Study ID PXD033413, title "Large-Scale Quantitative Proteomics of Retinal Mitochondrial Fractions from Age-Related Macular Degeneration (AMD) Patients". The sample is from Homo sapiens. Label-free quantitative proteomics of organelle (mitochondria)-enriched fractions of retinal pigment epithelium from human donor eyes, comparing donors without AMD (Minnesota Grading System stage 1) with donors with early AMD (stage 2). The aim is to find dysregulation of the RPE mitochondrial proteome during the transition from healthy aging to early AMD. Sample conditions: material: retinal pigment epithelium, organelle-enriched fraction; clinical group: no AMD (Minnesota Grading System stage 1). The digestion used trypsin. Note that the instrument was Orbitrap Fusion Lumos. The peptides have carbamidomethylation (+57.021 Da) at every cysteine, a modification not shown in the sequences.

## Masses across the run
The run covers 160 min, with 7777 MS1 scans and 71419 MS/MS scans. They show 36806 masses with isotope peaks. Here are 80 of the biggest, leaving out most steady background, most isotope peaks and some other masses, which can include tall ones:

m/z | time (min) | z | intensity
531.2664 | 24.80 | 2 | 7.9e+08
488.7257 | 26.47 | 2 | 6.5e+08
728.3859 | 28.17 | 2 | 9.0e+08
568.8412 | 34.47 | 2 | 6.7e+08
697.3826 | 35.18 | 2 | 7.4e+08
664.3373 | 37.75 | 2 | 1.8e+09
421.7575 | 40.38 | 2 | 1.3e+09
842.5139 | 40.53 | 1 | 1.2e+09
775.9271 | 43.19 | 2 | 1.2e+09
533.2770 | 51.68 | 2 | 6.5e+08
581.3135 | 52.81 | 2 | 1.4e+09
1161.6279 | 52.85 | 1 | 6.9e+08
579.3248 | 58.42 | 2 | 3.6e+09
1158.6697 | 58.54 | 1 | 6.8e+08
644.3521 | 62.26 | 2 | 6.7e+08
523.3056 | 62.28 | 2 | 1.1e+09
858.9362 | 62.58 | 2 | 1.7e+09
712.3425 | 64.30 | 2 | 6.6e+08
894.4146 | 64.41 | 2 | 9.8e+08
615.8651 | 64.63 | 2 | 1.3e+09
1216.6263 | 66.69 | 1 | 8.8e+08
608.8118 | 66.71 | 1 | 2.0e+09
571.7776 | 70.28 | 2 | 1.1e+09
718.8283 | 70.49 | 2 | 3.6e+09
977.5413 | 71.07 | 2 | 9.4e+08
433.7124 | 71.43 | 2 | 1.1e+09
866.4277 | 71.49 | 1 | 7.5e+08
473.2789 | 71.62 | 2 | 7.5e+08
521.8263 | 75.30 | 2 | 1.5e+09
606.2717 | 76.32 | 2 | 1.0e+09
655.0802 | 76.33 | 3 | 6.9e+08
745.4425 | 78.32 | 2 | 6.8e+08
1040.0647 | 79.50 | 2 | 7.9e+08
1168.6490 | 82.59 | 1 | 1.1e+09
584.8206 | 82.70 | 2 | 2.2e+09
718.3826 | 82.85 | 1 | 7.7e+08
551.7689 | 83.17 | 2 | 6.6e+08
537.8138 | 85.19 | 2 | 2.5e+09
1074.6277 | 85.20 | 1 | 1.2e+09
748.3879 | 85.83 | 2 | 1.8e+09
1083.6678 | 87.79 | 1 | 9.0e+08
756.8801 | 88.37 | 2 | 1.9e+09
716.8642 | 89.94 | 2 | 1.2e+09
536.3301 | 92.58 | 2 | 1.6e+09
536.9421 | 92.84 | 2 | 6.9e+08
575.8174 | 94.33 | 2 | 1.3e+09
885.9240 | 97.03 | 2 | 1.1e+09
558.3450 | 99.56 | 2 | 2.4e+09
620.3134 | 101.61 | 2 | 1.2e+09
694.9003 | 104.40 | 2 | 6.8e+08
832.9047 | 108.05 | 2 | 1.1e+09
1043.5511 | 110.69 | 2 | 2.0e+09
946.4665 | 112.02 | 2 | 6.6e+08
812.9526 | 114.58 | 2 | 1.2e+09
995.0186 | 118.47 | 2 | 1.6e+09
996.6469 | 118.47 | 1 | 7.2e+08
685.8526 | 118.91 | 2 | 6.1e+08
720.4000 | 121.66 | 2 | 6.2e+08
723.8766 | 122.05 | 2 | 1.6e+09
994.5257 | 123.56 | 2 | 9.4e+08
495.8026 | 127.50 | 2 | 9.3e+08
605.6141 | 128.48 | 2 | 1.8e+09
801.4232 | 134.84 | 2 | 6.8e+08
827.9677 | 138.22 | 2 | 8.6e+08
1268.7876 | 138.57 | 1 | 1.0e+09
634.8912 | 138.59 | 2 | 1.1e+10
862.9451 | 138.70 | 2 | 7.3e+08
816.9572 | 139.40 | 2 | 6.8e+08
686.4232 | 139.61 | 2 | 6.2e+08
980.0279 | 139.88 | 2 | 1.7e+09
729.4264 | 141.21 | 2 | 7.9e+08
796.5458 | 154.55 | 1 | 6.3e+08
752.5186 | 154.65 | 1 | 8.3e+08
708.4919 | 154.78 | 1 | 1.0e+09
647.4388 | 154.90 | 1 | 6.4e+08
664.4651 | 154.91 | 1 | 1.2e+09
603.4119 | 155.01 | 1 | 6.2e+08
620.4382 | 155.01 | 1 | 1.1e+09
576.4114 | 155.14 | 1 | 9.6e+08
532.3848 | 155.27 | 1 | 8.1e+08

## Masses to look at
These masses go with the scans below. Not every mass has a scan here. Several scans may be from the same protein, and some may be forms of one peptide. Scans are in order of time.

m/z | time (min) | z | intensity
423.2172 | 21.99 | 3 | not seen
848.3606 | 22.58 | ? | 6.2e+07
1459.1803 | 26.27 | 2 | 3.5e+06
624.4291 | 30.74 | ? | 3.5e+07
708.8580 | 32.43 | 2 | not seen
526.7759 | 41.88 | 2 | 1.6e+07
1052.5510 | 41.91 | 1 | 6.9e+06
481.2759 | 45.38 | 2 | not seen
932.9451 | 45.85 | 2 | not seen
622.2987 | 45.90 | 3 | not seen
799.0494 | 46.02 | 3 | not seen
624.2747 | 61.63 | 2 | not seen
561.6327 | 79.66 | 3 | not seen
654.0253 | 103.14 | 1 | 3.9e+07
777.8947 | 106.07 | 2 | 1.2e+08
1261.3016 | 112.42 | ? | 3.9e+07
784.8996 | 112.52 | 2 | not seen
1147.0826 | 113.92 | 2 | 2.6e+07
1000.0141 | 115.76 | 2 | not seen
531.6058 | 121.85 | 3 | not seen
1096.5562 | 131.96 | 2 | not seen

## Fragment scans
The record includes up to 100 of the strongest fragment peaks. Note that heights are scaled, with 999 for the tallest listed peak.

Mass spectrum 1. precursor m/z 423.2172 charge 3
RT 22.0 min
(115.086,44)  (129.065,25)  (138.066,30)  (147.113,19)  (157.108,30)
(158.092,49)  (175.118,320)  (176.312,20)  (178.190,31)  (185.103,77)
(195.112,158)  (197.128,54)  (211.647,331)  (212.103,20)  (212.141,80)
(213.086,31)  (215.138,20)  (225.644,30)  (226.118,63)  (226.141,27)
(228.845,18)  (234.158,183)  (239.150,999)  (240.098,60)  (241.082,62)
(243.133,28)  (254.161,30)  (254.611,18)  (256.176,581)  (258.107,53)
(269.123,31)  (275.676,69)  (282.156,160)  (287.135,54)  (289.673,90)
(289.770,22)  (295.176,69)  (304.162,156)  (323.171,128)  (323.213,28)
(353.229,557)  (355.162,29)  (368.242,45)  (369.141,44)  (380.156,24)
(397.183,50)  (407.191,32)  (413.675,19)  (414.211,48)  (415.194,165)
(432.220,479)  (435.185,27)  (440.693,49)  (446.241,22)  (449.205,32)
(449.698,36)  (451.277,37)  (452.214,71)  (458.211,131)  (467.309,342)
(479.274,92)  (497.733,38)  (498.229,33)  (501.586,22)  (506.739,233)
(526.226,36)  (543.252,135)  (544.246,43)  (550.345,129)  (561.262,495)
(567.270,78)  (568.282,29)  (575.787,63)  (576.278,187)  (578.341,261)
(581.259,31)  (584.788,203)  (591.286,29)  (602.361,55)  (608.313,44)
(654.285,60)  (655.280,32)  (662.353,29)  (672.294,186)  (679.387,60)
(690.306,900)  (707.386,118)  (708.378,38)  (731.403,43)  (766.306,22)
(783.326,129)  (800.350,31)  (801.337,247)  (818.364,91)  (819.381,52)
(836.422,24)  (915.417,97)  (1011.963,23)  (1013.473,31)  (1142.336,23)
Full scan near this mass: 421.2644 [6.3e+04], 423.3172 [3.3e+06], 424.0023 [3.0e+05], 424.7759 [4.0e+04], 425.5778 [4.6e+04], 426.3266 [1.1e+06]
Rank 1: VRPPQEEQER, probability 99%
Protein: Integrin alpha-V (ITGAV, P06756)
Fragment annotation: 239.150 b_2-NH3, 690.306 y_5, 256.176 b_2, 353.229 b_3, 561.262 y_4, 432.220 y_3, 175.118 y_1, 578.341 b_5, 801.337 y_6-NH3, 506.739 y_8^2+, 584.788 y_9^2+, 576.278 y_9-NH3^2+, 672.294 y_5-H2O, 415.194 y_3-NH3, 195.112 PP internal, 304.162 y_2, 543.252 y_4-H2O, 458.211 y_7^2+, 550.345 a_5, 323.171 PPQ internal, 707.386 b_6, 915.417 y_7, 479.274 RPPQ internal, 818.364 y_6, 289.673 b_5^2+, 452.214 PPQE internal, 575.787 y_9-H2O^2+, 226.118 PQ internal, 240.098 QE-H2O internal, 679.387 a_6, 287.135 y_2-NH3, 258.107 QE internal, 158.092 y_1-NH3, 414.211 y_3-H2O, 497.733 y_8-H2O^2+, 449.698 y_7-NH3^2+, 498.229 y_8-NH3^2+, 449.205 y_7-H2O^2+, 581.259 PPQEE internal, 800.350 y_6-H2O, 254.161 RP internal, 157.108 y_1-H2O, 225.644 b_4^2+, 355.162 PQE internal, 836.422 b_7

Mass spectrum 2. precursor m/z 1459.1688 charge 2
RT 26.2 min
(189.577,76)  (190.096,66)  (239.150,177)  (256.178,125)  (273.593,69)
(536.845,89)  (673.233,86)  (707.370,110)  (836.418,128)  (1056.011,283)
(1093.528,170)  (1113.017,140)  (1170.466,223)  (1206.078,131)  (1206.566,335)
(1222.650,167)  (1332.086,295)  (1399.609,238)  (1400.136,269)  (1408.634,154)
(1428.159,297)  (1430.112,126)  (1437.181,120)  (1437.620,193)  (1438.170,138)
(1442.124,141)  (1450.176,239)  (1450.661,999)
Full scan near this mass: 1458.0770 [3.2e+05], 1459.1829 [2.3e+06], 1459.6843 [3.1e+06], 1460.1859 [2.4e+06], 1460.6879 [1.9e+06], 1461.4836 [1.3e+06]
Against scan 1, the neutral mass is about 1649.69 Da heavier. The peaks in common include scan 1's b_2, b_6 and b_7.
Rank 1: VRPPQEEQEREQLQPHENGEGNSET, probability 90%
Protein: Integrin alpha-V (ITGAV, P06756)
Fragment annotation: 1450.661 parent-NH3^2+, 1056.011 b_17^2+, 1450.176 parent-H2O^2+, 1170.466 y_11, 239.150 b_2-NH3, 1093.528 b_9, 1113.017 b_18^2+, 1206.078 b_20^2+, 836.418 b_7, 256.178 b_2, 707.370 b_6

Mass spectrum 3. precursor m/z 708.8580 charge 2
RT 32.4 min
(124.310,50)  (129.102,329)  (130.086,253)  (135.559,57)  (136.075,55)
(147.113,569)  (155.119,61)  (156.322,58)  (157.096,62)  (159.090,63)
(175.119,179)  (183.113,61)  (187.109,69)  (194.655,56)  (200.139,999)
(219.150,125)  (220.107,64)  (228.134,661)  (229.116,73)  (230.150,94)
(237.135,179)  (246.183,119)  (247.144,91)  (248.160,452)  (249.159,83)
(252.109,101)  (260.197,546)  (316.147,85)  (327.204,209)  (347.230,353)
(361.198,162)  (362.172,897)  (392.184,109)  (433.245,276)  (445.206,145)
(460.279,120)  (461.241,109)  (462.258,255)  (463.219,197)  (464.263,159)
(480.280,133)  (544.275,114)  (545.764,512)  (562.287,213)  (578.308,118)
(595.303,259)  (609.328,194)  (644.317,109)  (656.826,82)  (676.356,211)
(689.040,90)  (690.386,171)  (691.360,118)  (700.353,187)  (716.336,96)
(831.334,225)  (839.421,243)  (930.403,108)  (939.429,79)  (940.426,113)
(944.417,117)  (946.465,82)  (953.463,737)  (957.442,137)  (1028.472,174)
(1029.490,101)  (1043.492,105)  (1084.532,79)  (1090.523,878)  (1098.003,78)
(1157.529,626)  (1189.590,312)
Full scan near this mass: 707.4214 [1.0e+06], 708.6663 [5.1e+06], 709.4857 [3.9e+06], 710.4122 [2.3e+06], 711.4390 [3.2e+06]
Rank 1: NIVHNYSEAEIK, probability 99%
Protein: Epsin-1 (EPN1, Q9Y6I3) (or a close relative)
Fragment annotation: 200.139 a_2, 1090.523 y_9, 953.463 y_8, 228.134 b_2, 1157.529 b_10, 147.113 y_1, 260.197 y_2, 545.764 y_9^2+, 129.102 y_1-H2O, 1189.590 y_10, 595.303 y_10^2+, 130.086 y_1-NH3, 839.421 y_7, 676.356 y_6, 327.204 b_3, 700.353 parent-NH3^2+, 237.135 VH internal, 464.263 b_4, 957.442 b_8, 460.279 y_4, 578.308 b_5, 940.426 b_8-NH3, 252.109 HN internal, 939.429 b_8-H2O, 136.075 imm(Y)

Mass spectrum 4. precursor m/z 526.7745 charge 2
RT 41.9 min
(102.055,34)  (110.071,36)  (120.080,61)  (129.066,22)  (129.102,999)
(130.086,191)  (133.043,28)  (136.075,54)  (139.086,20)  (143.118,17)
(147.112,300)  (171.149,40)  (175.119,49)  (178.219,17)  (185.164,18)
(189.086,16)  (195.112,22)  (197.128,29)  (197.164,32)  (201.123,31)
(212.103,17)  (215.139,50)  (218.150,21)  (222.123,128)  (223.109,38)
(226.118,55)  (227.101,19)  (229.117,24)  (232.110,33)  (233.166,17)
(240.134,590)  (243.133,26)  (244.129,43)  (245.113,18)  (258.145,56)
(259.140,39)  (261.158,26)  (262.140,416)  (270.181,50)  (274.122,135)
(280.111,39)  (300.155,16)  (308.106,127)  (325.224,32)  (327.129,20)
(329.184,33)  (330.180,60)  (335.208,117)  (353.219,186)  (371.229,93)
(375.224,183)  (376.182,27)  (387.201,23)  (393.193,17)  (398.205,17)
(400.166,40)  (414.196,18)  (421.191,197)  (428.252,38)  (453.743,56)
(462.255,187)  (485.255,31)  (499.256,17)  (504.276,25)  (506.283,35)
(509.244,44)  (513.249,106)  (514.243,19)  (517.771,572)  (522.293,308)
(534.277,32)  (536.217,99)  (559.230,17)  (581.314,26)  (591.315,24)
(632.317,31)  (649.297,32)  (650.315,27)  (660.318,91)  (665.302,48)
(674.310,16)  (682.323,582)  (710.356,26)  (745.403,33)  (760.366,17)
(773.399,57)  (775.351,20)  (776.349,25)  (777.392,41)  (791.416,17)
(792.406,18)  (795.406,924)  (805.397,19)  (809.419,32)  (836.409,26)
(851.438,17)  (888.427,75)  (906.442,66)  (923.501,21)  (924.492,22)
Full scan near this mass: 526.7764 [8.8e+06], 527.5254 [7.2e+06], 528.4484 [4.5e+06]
Rank 1: EKLCFLDK, probability 99%
Protein: Very-long-chain enoyl-CoA reductase (TECR, Q9NZ01)
Fragment annotation: 129.102 y_1-H2O, 795.406 y_6, 240.134 b_2-H2O, 682.323 y_5, 517.771 parent-H2O^2+, 262.140 y_2, 522.293 y_4, 147.112 y_1, 421.191 LCF internal, 130.086 y_1-NH3, 462.255 y_7^2+, 353.219 b_3-H2O, 375.224 y_3, 274.122 LC internal, 308.106 CF internal, 513.249 b_4-H2O, 536.217 CFLD internal, 371.229 b_3, 660.318 b_5-H2O, 888.427 b_7-H2O, 906.442 b_7, 120.080 imm(F), 773.399 b_6-H2O, 258.145 b_2, 453.743 y_7-NH3^2+, 665.302 y_5-NH3, 244.129 y_2-H2O, 777.392 y_6-H2O, 280.111 CF-CO internal, 102.055 a_1, 534.277 LCFL internal, 201.123 LD-CO internal, 133.043 imm(C(cam)), 261.158 FL internal, 229.117 LD internal, 387.201 b_6-H2O^2+, 923.501 y_7, 245.113 y_2-NH3, 791.416 b_6, 233.166 FL-CO internal, 398.205 y_6^2+

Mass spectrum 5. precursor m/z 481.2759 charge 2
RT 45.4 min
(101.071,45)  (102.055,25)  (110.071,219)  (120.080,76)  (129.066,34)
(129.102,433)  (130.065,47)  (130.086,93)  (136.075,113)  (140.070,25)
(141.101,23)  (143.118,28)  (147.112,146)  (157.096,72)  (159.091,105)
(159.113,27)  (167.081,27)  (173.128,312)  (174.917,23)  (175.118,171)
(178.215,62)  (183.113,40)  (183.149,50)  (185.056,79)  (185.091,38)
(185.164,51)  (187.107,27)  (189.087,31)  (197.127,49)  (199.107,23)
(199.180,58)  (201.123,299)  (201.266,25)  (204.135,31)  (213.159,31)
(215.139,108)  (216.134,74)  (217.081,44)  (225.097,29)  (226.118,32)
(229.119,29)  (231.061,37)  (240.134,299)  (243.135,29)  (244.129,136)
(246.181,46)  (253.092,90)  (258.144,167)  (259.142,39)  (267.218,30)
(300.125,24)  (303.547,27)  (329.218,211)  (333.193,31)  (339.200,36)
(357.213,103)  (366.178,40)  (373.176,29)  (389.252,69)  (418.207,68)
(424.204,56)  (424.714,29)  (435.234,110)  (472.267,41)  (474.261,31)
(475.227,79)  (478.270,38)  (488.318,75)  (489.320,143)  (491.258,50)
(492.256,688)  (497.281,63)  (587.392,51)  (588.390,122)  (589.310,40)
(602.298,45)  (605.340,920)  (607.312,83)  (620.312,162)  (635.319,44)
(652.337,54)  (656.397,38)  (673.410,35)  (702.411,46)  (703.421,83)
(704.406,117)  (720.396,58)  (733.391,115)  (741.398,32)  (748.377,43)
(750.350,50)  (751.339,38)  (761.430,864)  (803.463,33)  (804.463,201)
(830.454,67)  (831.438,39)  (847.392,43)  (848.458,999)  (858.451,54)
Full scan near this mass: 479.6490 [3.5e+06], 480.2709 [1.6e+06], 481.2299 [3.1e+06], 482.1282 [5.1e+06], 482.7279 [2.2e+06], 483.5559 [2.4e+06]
Rank 1: ISGVIGPYR, probability 99%
Protein: Laminin subunit beta-1 (LAMB1, P07942)
Fragment annotation: 848.458 y_8, 605.340 y_5, 761.430 y_7, 492.256 y_4, 173.128 a_2, 240.134 b_3-H2O, 201.123 b_2, 329.218 a_4, 175.118 y_1, 258.144 b_3, 244.129 SGV internal, 704.406 y_6, 136.075 imm(Y), 435.234 y_3, 357.213 b_4, 475.227 y_4-NH3, 418.207 y_3-NH3, 830.454 y_8-H2O, 185.164 VI-CO internal, 472.267 parent-H2O^2+, 183.113 b_2-H2O, 831.438 y_8-NH3, 339.200 b_4-H2O, 226.118 SGV-H2O internal, 213.159 VI internal
Likely co-fragmented peptide: GVTDVVITR [z=2] - 157.096 b_2, 389.252 y_3, 488.318 y_4, 702.411 y_6, 803.463 y_7

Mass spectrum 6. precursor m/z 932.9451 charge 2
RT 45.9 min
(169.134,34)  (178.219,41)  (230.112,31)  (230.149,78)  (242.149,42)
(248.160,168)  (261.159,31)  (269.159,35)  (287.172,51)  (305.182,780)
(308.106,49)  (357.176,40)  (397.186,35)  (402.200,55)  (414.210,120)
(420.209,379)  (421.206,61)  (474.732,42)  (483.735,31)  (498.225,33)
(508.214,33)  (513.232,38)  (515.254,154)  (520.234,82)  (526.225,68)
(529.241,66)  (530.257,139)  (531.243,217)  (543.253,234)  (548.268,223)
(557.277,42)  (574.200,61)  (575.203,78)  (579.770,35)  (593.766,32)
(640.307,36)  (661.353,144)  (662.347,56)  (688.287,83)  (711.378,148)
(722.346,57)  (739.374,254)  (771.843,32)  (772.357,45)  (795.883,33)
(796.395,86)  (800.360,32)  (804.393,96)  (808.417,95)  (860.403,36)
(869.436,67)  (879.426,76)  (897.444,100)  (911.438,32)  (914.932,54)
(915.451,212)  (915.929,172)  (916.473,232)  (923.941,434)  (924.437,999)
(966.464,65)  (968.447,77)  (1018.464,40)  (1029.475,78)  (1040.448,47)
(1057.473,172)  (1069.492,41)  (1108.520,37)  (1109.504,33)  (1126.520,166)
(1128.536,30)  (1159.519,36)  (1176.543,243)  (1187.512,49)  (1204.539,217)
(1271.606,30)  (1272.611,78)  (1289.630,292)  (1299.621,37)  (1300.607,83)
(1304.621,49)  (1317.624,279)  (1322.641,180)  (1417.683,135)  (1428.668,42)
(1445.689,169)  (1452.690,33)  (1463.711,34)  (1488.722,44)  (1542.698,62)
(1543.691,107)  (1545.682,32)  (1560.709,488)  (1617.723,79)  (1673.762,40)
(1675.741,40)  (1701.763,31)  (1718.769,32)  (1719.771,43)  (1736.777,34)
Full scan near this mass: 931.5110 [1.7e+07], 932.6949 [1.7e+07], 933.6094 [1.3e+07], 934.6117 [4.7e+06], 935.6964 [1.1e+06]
Rank 1: QEREPVGTCFLQDGTK, probability 99%
Protein: Integrin alpha-V (ITGAV, P06756)
Fragment annotation: 924.437 parent-NH3^2+, 305.182 y_3, 1560.709 b_13, 923.941 parent-H2O^2+, 420.209 y_4, 1289.630 a_11, 1317.624 b_11, 739.374 b_6, 1176.543 a_10, 543.253 b_4, 548.268 y_5, 1204.539 b_10, 531.243 y_5-NH3, 1322.641 y_12, 1057.473 b_9, 1445.689 b_12, 248.160 y_2, 1126.520 y_10, 515.254 a_4, 711.378 a_6, 661.353 y_6, 530.257 y_5-H2O, 1417.683 a_12, 414.210 b_3, 1543.691 b_13-NH3, 897.444 b_8, 804.393 y_14^2+, 808.417 y_7, 796.395 b_7, 1300.607 b_11-NH3, 520.234 b_9-H2O^2+, 1617.723 b_14, 1029.475 a_9, 230.149 y_2-H2O, 968.447 y_8, 879.426 b_8-H2O, 526.225 b_4-NH3, 529.241 b_9^2+, 1542.698 b_13-H2O, 722.346 b_6-NH3, 402.200 y_4-H2O, 287.172 y_3-H2O, 1187.512 b_10-NH3, 308.106 CF internal, 1304.621 y_12-H2O, 1040.448 b_9-NH3, 1719.771 b_15 isotope, 1428.668 b_12-NH3, 242.149 LQ internal, 1069.492 y_9, 357.176 LQD internal, 1108.520 y_10-H2O, 1299.621 b_11-H2O, 640.307 b_5, 860.403 y_15-NH3^2+, 397.186 b_3-NH3, 1109.504 y_10-NH3, 795.883 y_14-NH3^2+, 800.360 b_14-H2O^2+, 593.766 b_10-H2O^2+, 1718.769 b_15, 1701.763 b_15-NH3, 261.159 FL internal, 230.112 a_2

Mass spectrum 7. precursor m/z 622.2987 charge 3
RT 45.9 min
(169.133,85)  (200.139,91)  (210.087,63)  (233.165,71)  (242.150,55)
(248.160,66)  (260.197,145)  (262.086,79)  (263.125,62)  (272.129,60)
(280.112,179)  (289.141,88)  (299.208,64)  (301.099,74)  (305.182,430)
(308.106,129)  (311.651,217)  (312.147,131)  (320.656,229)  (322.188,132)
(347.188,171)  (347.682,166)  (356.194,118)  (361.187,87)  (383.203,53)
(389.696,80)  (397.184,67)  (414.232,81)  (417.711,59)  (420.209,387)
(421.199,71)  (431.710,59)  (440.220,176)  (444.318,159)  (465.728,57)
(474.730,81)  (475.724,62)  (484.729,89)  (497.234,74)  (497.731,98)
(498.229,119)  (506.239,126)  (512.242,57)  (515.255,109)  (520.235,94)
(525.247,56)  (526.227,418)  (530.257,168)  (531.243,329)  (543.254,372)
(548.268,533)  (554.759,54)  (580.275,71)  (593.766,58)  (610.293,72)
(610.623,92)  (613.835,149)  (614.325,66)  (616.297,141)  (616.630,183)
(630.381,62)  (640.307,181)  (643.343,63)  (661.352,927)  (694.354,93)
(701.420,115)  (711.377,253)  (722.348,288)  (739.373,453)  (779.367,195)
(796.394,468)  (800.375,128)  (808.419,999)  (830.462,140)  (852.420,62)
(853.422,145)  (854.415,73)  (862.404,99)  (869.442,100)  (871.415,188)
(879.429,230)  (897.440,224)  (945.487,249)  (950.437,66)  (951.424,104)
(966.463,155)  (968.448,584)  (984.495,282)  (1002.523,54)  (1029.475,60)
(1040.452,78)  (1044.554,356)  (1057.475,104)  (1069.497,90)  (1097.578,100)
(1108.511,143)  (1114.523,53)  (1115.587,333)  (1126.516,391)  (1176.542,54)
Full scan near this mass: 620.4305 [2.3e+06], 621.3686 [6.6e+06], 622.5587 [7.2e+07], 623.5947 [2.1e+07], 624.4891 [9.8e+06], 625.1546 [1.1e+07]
Same neutral mass as scan 6, in a different charge state and at about the same time. Shared peaks include that scan's y_3, y_4, y_5, y_6, y_7, y_8, y_9 and y_10.
Rank 1: QEREPVGTCFLQDGTK, probability 99%
Protein: Integrin alpha-V (ITGAV, P06756)
Fragment annotation: 808.419 y_7, 661.352 y_6, 968.448 y_8, 548.268 y_5, 796.394 b_7, 739.373 b_6, 305.182 y_3, 526.227 b_4-NH3, 1126.516 y_10, 420.209 y_4, 543.254 b_4, 531.243 y_5-NH3, 722.348 b_6-NH3, 711.377 a_6, 879.429 b_8-H2O, 320.656 b_5^2+, 897.440 b_8, 311.651 b_5-H2O^2+, 779.367 b_7-NH3, 616.630 parent-NH3^3+, 640.307 b_5, 280.112 CF-CO internal, 440.220 b_8-H2O^2+, 530.257 y_5-H2O, 1108.511 y_10-H2O, 616.297 parent-H2O^3+, 312.147 b_5-NH3^2+, 308.106 CF internal, 515.255 a_4, 951.424 y_8-NH3, 1057.475 b_9, 869.442 a_8, 520.235 b_9-H2O^2+, 1069.497 y_9, 484.729 y_8^2+, 361.187 b_6-H2O^2+, 389.696 b_7-H2O^2+, 262.086 TC internal, 1040.452 b_9-NH3, 397.184 b_3-NH3, 950.437 y_8-H2O, 248.160 y_2, 643.343 y_6-H2O, 475.724 y_8-H2O^2+, 263.125 b_4-H2O^2+, 272.129 b_4^2+, 1029.475 a_9, 593.766 b_10-H2O^2+, 512.242 EREP internal, 525.247 b_4-H2O, 242.150 LQ internal, 554.759 y_10-H2O^2+, 383.203 REP internal
Likely co-fragmented peptide: KAVDEAADALLK [z=2] - 200.139 b_2, 260.197 y_2, 299.208 b_3, 414.232 b_4, 444.318 y_4, 630.381 y_6, 701.420 y_7, 800.375 b_8, 830.462 y_8, 871.415 b_9, 945.487 y_9, 984.495 b_10, 1044.554 y_10, 1097.578 b_11, 1115.587 y_11

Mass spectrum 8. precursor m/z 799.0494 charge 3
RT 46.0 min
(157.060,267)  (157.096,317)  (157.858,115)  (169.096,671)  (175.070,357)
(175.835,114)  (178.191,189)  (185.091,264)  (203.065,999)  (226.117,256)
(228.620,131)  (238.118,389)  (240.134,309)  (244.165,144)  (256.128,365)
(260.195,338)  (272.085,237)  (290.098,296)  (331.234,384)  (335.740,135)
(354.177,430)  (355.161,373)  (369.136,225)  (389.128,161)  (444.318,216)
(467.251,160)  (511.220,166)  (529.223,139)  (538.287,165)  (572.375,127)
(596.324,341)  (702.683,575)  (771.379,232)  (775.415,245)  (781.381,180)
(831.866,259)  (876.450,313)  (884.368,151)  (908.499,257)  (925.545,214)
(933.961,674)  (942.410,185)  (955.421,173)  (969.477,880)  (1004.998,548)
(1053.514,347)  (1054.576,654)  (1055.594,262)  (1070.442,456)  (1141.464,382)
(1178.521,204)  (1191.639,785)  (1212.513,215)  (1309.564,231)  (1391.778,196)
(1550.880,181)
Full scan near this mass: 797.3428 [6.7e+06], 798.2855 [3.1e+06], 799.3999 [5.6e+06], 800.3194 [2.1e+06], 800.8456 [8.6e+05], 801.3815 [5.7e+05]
Rank 1: SDSPAADSDASSLHEQPQQIAIK, probability 99%
Protein: Microfibrillar-associated protein 3-like (MFAP3L, O75121)
Fragment annotation: 203.065 b_2, 969.477 y_18^2+, 1191.639 y_10, 933.961 y_17^2+, 169.096 PA internal, 1054.576 y_9, 702.683 y_20^3+, 1004.998 y_19^2+, 354.177 QPQ internal, 238.118 SPA-H2O internal, 331.234 y_3, 355.161 EQP internal, 256.128 SPA internal, 175.070 a_2, 1053.514 y_20^2+, 596.324 y_10^2+, 260.195 y_2, 157.096 SP-CO internal, 876.450 y_16^2+, 240.134 PAA internal, 290.098 b_3, 185.091 SP internal, 226.117 QP internal, 775.415 y_14^2+, 272.085 b_3-H2O, 369.136 b_4-H2O, 444.318 y_4, 925.545 y_8, 1391.778 y_12, 511.220 b_6-H2O, 389.128 ADSD internal, 529.223 b_6, 572.375 y_5

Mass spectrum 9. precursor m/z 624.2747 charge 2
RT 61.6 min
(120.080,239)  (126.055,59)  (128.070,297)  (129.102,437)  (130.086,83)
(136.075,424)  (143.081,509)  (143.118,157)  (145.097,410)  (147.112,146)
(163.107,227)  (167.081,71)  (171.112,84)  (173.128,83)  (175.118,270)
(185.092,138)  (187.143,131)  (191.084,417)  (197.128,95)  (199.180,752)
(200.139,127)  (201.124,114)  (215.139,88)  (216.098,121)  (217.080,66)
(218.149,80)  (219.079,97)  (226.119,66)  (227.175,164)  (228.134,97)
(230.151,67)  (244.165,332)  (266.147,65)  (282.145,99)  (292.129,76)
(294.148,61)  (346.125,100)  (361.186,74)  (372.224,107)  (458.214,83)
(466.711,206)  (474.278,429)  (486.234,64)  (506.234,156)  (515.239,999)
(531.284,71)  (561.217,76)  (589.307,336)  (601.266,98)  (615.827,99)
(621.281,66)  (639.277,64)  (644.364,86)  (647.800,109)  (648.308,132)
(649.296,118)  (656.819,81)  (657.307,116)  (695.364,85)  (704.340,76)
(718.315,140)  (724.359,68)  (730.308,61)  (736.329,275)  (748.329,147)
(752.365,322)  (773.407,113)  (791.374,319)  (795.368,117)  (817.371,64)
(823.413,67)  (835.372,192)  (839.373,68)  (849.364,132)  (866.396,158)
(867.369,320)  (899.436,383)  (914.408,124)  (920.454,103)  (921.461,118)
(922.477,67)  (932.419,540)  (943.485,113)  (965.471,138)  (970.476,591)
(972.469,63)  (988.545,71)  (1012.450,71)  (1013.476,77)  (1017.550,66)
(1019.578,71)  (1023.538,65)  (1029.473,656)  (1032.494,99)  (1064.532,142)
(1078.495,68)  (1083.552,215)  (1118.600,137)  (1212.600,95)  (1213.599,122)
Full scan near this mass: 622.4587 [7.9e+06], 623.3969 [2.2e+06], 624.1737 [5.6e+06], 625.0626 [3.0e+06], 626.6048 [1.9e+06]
Rank 1: SMPPSFGYSM[Oxidation]K, probability 99%
Protein: Integrin alpha-V (ITGAV, P06756)
Fragment annotation: 515.239 y_9^2+, 1029.473 y_9, 932.419 y_8, 129.102 y_1-H2O, 136.075 imm(Y), 191.084 a_2, 867.369 b_8, 120.080 imm(F), 466.711 y_8^2+, 835.372 y_7, 506.234 y_9-H2O^2+, 748.329 y_6, 147.112 y_1, 965.471 y_9-CH4SO, 849.364 b_8-H2O, 914.408 y_8-H2O, 649.296 PPSFGY internal, 282.145 PPS internal, 601.266 y_5, 219.079 b_2, 130.086 y_1-NH3, 292.129 y_5-H2O^2+, 1012.450 y_9-NH3, 839.373 a_8, 230.151 y_2-CH4SO, 486.234 PPSFG internal, 639.277 PSFGYS internal, 294.148 y_2

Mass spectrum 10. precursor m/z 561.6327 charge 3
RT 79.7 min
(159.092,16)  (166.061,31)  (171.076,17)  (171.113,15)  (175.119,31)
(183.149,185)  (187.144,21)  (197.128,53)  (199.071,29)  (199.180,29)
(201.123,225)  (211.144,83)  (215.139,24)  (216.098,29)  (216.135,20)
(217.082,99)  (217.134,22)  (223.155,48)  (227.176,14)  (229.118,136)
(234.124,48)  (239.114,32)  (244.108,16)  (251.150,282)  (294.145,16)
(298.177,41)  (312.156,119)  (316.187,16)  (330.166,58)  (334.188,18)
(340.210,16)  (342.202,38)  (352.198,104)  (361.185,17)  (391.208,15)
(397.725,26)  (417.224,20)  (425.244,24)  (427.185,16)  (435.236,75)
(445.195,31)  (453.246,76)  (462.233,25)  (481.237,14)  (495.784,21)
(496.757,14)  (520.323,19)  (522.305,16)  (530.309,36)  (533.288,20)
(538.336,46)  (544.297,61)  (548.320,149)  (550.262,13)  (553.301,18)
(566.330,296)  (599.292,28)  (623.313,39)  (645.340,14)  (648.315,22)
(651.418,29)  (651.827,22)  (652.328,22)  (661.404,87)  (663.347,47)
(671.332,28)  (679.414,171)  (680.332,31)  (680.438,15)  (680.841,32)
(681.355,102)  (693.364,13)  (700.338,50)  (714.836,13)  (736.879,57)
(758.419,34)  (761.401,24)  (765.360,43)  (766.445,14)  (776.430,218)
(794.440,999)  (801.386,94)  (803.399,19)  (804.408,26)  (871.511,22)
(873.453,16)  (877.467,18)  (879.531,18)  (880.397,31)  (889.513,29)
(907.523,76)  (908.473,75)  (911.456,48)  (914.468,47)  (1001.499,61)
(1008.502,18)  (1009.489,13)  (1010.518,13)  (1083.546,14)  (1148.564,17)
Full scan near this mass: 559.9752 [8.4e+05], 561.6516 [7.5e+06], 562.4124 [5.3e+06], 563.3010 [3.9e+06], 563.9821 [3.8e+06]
Rank 1: PLLGGPFSLTTHTGER, probability 99%
Protein: Protein SCO1 homolog, mitochondrial (SCO1, O75880)
Fragment annotation: 183.149 a_2, 681.355 b_14-H2O^2+, 801.386 y_7, 211.144 b_2, 1001.499 y_9, 736.879 y_14^2+, 700.338 y_6, 914.468 y_8, 623.313 y_11^2+, 680.332 y_13^2+, 175.119 y_1, 671.332 y_13-H2O^2+, 599.292 y_5, 462.233 y_4, 652.328 y_12^2+ isotope, 651.827 y_12^2+, 1148.564 y_10, 361.185 y_3

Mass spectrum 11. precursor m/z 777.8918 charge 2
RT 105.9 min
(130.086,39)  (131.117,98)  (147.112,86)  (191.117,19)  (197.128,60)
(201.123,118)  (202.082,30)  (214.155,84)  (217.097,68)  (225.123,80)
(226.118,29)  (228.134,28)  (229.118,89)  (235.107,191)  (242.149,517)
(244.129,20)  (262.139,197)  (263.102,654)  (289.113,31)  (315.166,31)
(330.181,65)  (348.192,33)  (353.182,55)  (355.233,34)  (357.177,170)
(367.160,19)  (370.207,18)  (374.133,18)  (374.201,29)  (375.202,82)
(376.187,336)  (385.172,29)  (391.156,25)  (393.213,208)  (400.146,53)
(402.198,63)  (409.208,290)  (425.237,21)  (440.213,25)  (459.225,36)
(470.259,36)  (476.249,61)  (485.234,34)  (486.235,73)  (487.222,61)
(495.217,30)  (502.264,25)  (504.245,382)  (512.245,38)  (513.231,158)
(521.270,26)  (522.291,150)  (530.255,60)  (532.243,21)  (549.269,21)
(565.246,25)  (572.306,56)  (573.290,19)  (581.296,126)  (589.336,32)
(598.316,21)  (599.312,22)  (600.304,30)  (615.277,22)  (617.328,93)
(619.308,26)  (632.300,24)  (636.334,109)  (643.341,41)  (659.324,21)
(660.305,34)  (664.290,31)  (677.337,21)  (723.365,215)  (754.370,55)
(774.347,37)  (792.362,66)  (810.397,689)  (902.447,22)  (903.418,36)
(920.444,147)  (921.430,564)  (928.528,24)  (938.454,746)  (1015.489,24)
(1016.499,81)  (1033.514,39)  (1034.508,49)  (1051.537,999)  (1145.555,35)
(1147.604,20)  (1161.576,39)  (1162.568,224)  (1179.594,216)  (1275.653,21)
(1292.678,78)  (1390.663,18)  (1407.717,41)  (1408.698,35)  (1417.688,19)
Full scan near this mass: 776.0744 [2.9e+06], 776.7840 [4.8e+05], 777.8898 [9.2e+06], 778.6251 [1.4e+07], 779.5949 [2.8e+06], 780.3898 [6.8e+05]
Rank 1: FDLQIQSSNLFDK, probability 99%
Protein: Integrin alpha-V (ITGAV, P06756)
Fragment annotation: 1051.537 y_9, 938.454 y_8, 810.397 y_7, 263.102 b_2, 921.430 y_8-NH3, 242.149 LQ internal, 504.245 b_4, 376.187 b_3, 409.208 y_3, 1162.568 y_10-NH3, 1179.594 y_10, 723.365 y_6, 262.139 y_2, 235.107 a_2, 357.177 DLQ internal, 522.291 y_4, 920.444 y_8-H2O, 581.296 y_10-H2O^2+, 201.123 DL-CO internal, 636.334 y_5, 617.328 b_5, 229.118 DL internal, 147.112 y_1, 214.155 LQ-CO internal, 375.202 NLF internal, 1292.678 y_11, 486.235 b_4-H2O, 402.198 SSNL internal, 476.249 a_4, 487.222 b_4-NH3, 353.182 y_6-H2O^2+, 1034.508 y_9-NH3, 1407.717 y_12, 130.086 y_1-NH3, 1161.576 y_10-H2O, 470.259 DLQI internal, 355.233 LQI internal, 348.192 a_3, 589.336 a_5, 289.113 SSN internal, 315.166 SNL internal, 600.304 b_5-NH3, 202.082 SN internal, 228.134 NL internal, 619.308 y_5-NH3, 1015.489 b_9-H2O, 599.312 b_5-H2O, 244.129 y_2-H2O, 1390.663 b_12-H2O, 370.207 QIQ internal

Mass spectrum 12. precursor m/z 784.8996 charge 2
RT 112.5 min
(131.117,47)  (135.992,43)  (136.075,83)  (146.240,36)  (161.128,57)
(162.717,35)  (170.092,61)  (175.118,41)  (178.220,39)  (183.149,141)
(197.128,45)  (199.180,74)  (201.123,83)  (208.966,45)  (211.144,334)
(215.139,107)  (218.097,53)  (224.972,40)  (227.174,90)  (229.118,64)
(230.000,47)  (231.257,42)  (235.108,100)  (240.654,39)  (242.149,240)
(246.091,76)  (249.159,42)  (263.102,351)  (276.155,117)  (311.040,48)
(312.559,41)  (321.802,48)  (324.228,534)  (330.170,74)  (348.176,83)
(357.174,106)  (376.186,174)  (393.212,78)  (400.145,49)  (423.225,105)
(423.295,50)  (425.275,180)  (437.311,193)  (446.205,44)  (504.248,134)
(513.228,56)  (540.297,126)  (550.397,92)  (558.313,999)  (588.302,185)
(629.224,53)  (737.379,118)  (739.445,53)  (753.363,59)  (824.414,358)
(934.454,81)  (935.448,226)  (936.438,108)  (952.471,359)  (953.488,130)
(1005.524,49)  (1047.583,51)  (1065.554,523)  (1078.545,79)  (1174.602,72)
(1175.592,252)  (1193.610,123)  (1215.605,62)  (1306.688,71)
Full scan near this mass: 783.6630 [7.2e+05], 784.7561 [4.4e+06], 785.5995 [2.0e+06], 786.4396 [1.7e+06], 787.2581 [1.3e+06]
Rank 1: no confident match

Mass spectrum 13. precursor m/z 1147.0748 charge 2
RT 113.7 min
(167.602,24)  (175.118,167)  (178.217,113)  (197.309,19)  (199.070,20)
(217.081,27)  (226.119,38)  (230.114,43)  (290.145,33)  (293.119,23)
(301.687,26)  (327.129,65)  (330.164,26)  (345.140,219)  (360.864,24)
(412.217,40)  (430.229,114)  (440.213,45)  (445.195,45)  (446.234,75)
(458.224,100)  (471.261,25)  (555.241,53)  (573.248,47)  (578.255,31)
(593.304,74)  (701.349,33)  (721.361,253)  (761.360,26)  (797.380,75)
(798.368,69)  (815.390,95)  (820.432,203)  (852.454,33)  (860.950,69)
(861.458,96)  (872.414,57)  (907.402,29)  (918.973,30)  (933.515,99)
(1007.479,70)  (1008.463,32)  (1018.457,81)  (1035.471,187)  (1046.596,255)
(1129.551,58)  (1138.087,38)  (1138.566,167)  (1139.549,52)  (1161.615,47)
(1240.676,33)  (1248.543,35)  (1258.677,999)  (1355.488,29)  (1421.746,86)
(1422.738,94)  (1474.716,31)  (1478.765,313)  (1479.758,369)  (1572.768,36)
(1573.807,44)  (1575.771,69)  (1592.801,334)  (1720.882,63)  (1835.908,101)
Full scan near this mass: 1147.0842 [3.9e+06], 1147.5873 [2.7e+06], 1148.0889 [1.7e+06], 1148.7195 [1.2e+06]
Rank 1: GATDIDKNGYPDLIVGAFGVDR, probability 99%
Protein: Integrin alpha-V (ITGAV, P06756)
Fragment annotation: 1258.677 y_12, 1479.758 y_14 isotope, 1592.801 y_15, 1478.765 y_14, 1046.596 y_10, 721.361 y_7, 345.140 b_4, 820.432 y_8, 1035.471 b_10, 175.118 y_1, 1138.566 parent-NH3^2+, 430.229 a_5, 1835.908 y_17, 458.224 b_5, 933.515 y_9, 861.458 y_16^2+ isotope, 815.390 b_8, 1422.738 y_13 isotope, 1421.746 y_13, 1018.457 b_10-NH3, 797.380 b_8-H2O, 446.234 y_4, 593.304 y_5, 1007.479 a_10, 798.368 b_8-NH3, 1575.771 y_15-NH3, 860.950 y_16^2+, 327.129 b_4-H2O, 1720.882 y_16, 872.414 b_9, 555.241 b_6-H2O, 573.248 b_6, 1161.615 y_11, 440.213 b_5-H2O, 445.195 TDID internal, 230.114 b_3, 1138.087 parent-H2O^2+, 1572.768 b_15, 1240.676 y_12-H2O, 701.349 b_7, 852.454 y_16-NH3^2+, 290.145 y_2, 217.081 TD internal, 330.164 TDI internal, 199.070 TD-H2O internal

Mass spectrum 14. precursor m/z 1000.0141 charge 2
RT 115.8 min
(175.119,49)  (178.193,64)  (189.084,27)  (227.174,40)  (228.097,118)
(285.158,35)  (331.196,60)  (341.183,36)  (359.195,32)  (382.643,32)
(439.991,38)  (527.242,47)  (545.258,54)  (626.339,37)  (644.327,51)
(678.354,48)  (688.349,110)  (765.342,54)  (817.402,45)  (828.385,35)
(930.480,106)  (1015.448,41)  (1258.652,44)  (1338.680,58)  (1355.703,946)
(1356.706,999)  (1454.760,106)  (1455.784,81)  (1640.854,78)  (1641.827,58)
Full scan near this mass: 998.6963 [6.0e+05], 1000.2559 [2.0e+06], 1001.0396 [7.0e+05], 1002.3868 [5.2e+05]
Rank 1: STGLN[Deamidated]AVPSQILEGQWAAR, probability 98%
Protein: Integrin alpha-V (ITGAV, P06756)
Fragment annotation: 1356.706 y_12 isotope, 1355.703 y_12, 228.097 b_3-H2O, 688.349 y_6, 1454.760 y_13, 930.480 y_8, 1640.854 y_15, 331.196 a_4, 1338.680 y_12-NH3, 545.258 b_6, 644.327 b_7, 175.119 y_1, 678.354 y_12^2+, 527.242 b_6-H2O, 817.402 y_7, 1258.652 y_11, 227.174 IL internal, 341.183 b_4-H2O, 359.195 b_4, 189.084 b_2

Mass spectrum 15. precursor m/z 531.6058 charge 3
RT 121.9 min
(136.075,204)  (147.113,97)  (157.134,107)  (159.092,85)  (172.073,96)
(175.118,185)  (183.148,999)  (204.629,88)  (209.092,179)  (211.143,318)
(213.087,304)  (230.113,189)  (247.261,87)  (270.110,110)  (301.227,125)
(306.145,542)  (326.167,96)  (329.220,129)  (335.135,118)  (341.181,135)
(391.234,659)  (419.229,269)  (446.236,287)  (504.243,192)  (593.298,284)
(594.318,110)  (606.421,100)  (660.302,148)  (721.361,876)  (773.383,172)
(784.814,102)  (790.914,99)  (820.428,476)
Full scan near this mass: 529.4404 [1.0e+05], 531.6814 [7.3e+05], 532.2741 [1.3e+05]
Against scan 13, this peptide measures about 700.34 Da lighter. The peaks in common include scan 13's y_1, y_4, y_5, y_7 and y_8. Shifted by that mass: scan 13's b_9 to 172.073 (b_2 here), b_10 to 335.135 (b_3 here).
Rank 1: NGYPDLIVGAFGVDR, probability 99%
Protein: Integrin alpha-V (ITGAV, P06756)
Fragment annotation: 721.361 y_7, 820.428 y_8, 446.236 y_4, 593.298 y_5, 136.075 imm(Y), 175.118 y_1, 773.383 b_7, 660.302 b_6, 335.135 b_3, 172.073 b_2

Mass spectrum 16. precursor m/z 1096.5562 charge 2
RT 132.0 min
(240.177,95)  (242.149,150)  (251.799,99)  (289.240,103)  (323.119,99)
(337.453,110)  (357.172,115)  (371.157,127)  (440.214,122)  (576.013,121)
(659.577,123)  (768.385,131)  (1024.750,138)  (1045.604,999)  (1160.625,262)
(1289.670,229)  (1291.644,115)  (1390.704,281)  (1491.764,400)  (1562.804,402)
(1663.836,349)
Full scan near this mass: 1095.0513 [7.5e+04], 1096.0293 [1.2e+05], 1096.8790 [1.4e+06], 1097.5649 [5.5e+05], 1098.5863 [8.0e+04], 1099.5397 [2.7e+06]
Rank 1: LQDTATATTEDPELLAFLSR, probability 90%
Protein: GDP-fucose protein O-fucosyltransferase 4 (FUT11, Q495W5)
Fragment annotation: 1045.604 y_9, 1562.804 y_14, 1491.764 y_13, 1663.836 y_15, 1390.704 y_12, 1160.625 y_10, 1289.670 y_11, 242.149 b_2, 440.214 b_4-H2O, 357.172 b_3

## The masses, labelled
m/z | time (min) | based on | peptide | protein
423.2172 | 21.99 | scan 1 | VRPPQEEQER | ITGAV
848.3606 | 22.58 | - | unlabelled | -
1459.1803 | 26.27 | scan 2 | VRPPQEEQEREQLQPHENGEGNSET | ITGAV
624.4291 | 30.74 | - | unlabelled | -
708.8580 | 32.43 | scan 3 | NIVHNYSEAEIK | EPN1 (or a close relative)
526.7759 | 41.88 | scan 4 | EKLCFLDK | TECR
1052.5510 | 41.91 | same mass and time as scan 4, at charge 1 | EKLCFLDK | TECR
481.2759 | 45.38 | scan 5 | ISGVIGPYR | LAMB1
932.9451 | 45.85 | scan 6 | QEREPVGTCFLQDGTK | ITGAV
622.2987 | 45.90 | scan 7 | QEREPVGTCFLQDGTK | ITGAV
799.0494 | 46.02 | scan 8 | SDSPAADSDASSLHEQPQQIAIK | MFAP3L
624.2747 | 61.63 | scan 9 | SMPPSFGYSM[Oxidation]K | ITGAV
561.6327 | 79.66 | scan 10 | PLLGGPFSLTTHTGER | SCO1
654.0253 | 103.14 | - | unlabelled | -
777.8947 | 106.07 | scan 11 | FDLQIQSSNLFDK | ITGAV
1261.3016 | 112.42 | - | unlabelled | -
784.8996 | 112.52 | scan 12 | unlabelled | -
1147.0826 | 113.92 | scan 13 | GATDIDKNGYPDLIVGAFGVDR | ITGAV
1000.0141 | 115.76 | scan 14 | STGLN[Deamidated]AVPSQILEGQWAAR | ITGAV
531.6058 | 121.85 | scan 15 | NGYPDLIVGAFGVDR | ITGAV
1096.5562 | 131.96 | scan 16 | LQDTATATTEDPELLAFLSR | FUT11

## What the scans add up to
- Scans 1, 2, 6, 7, 9, 11, 13, 14 and 15: 8 peptides of Integrin alpha-V (ITGAV, P06756). These scans cover residues 150-165, 410-461, 743-755 and 1024-1048 of its 1048 residues.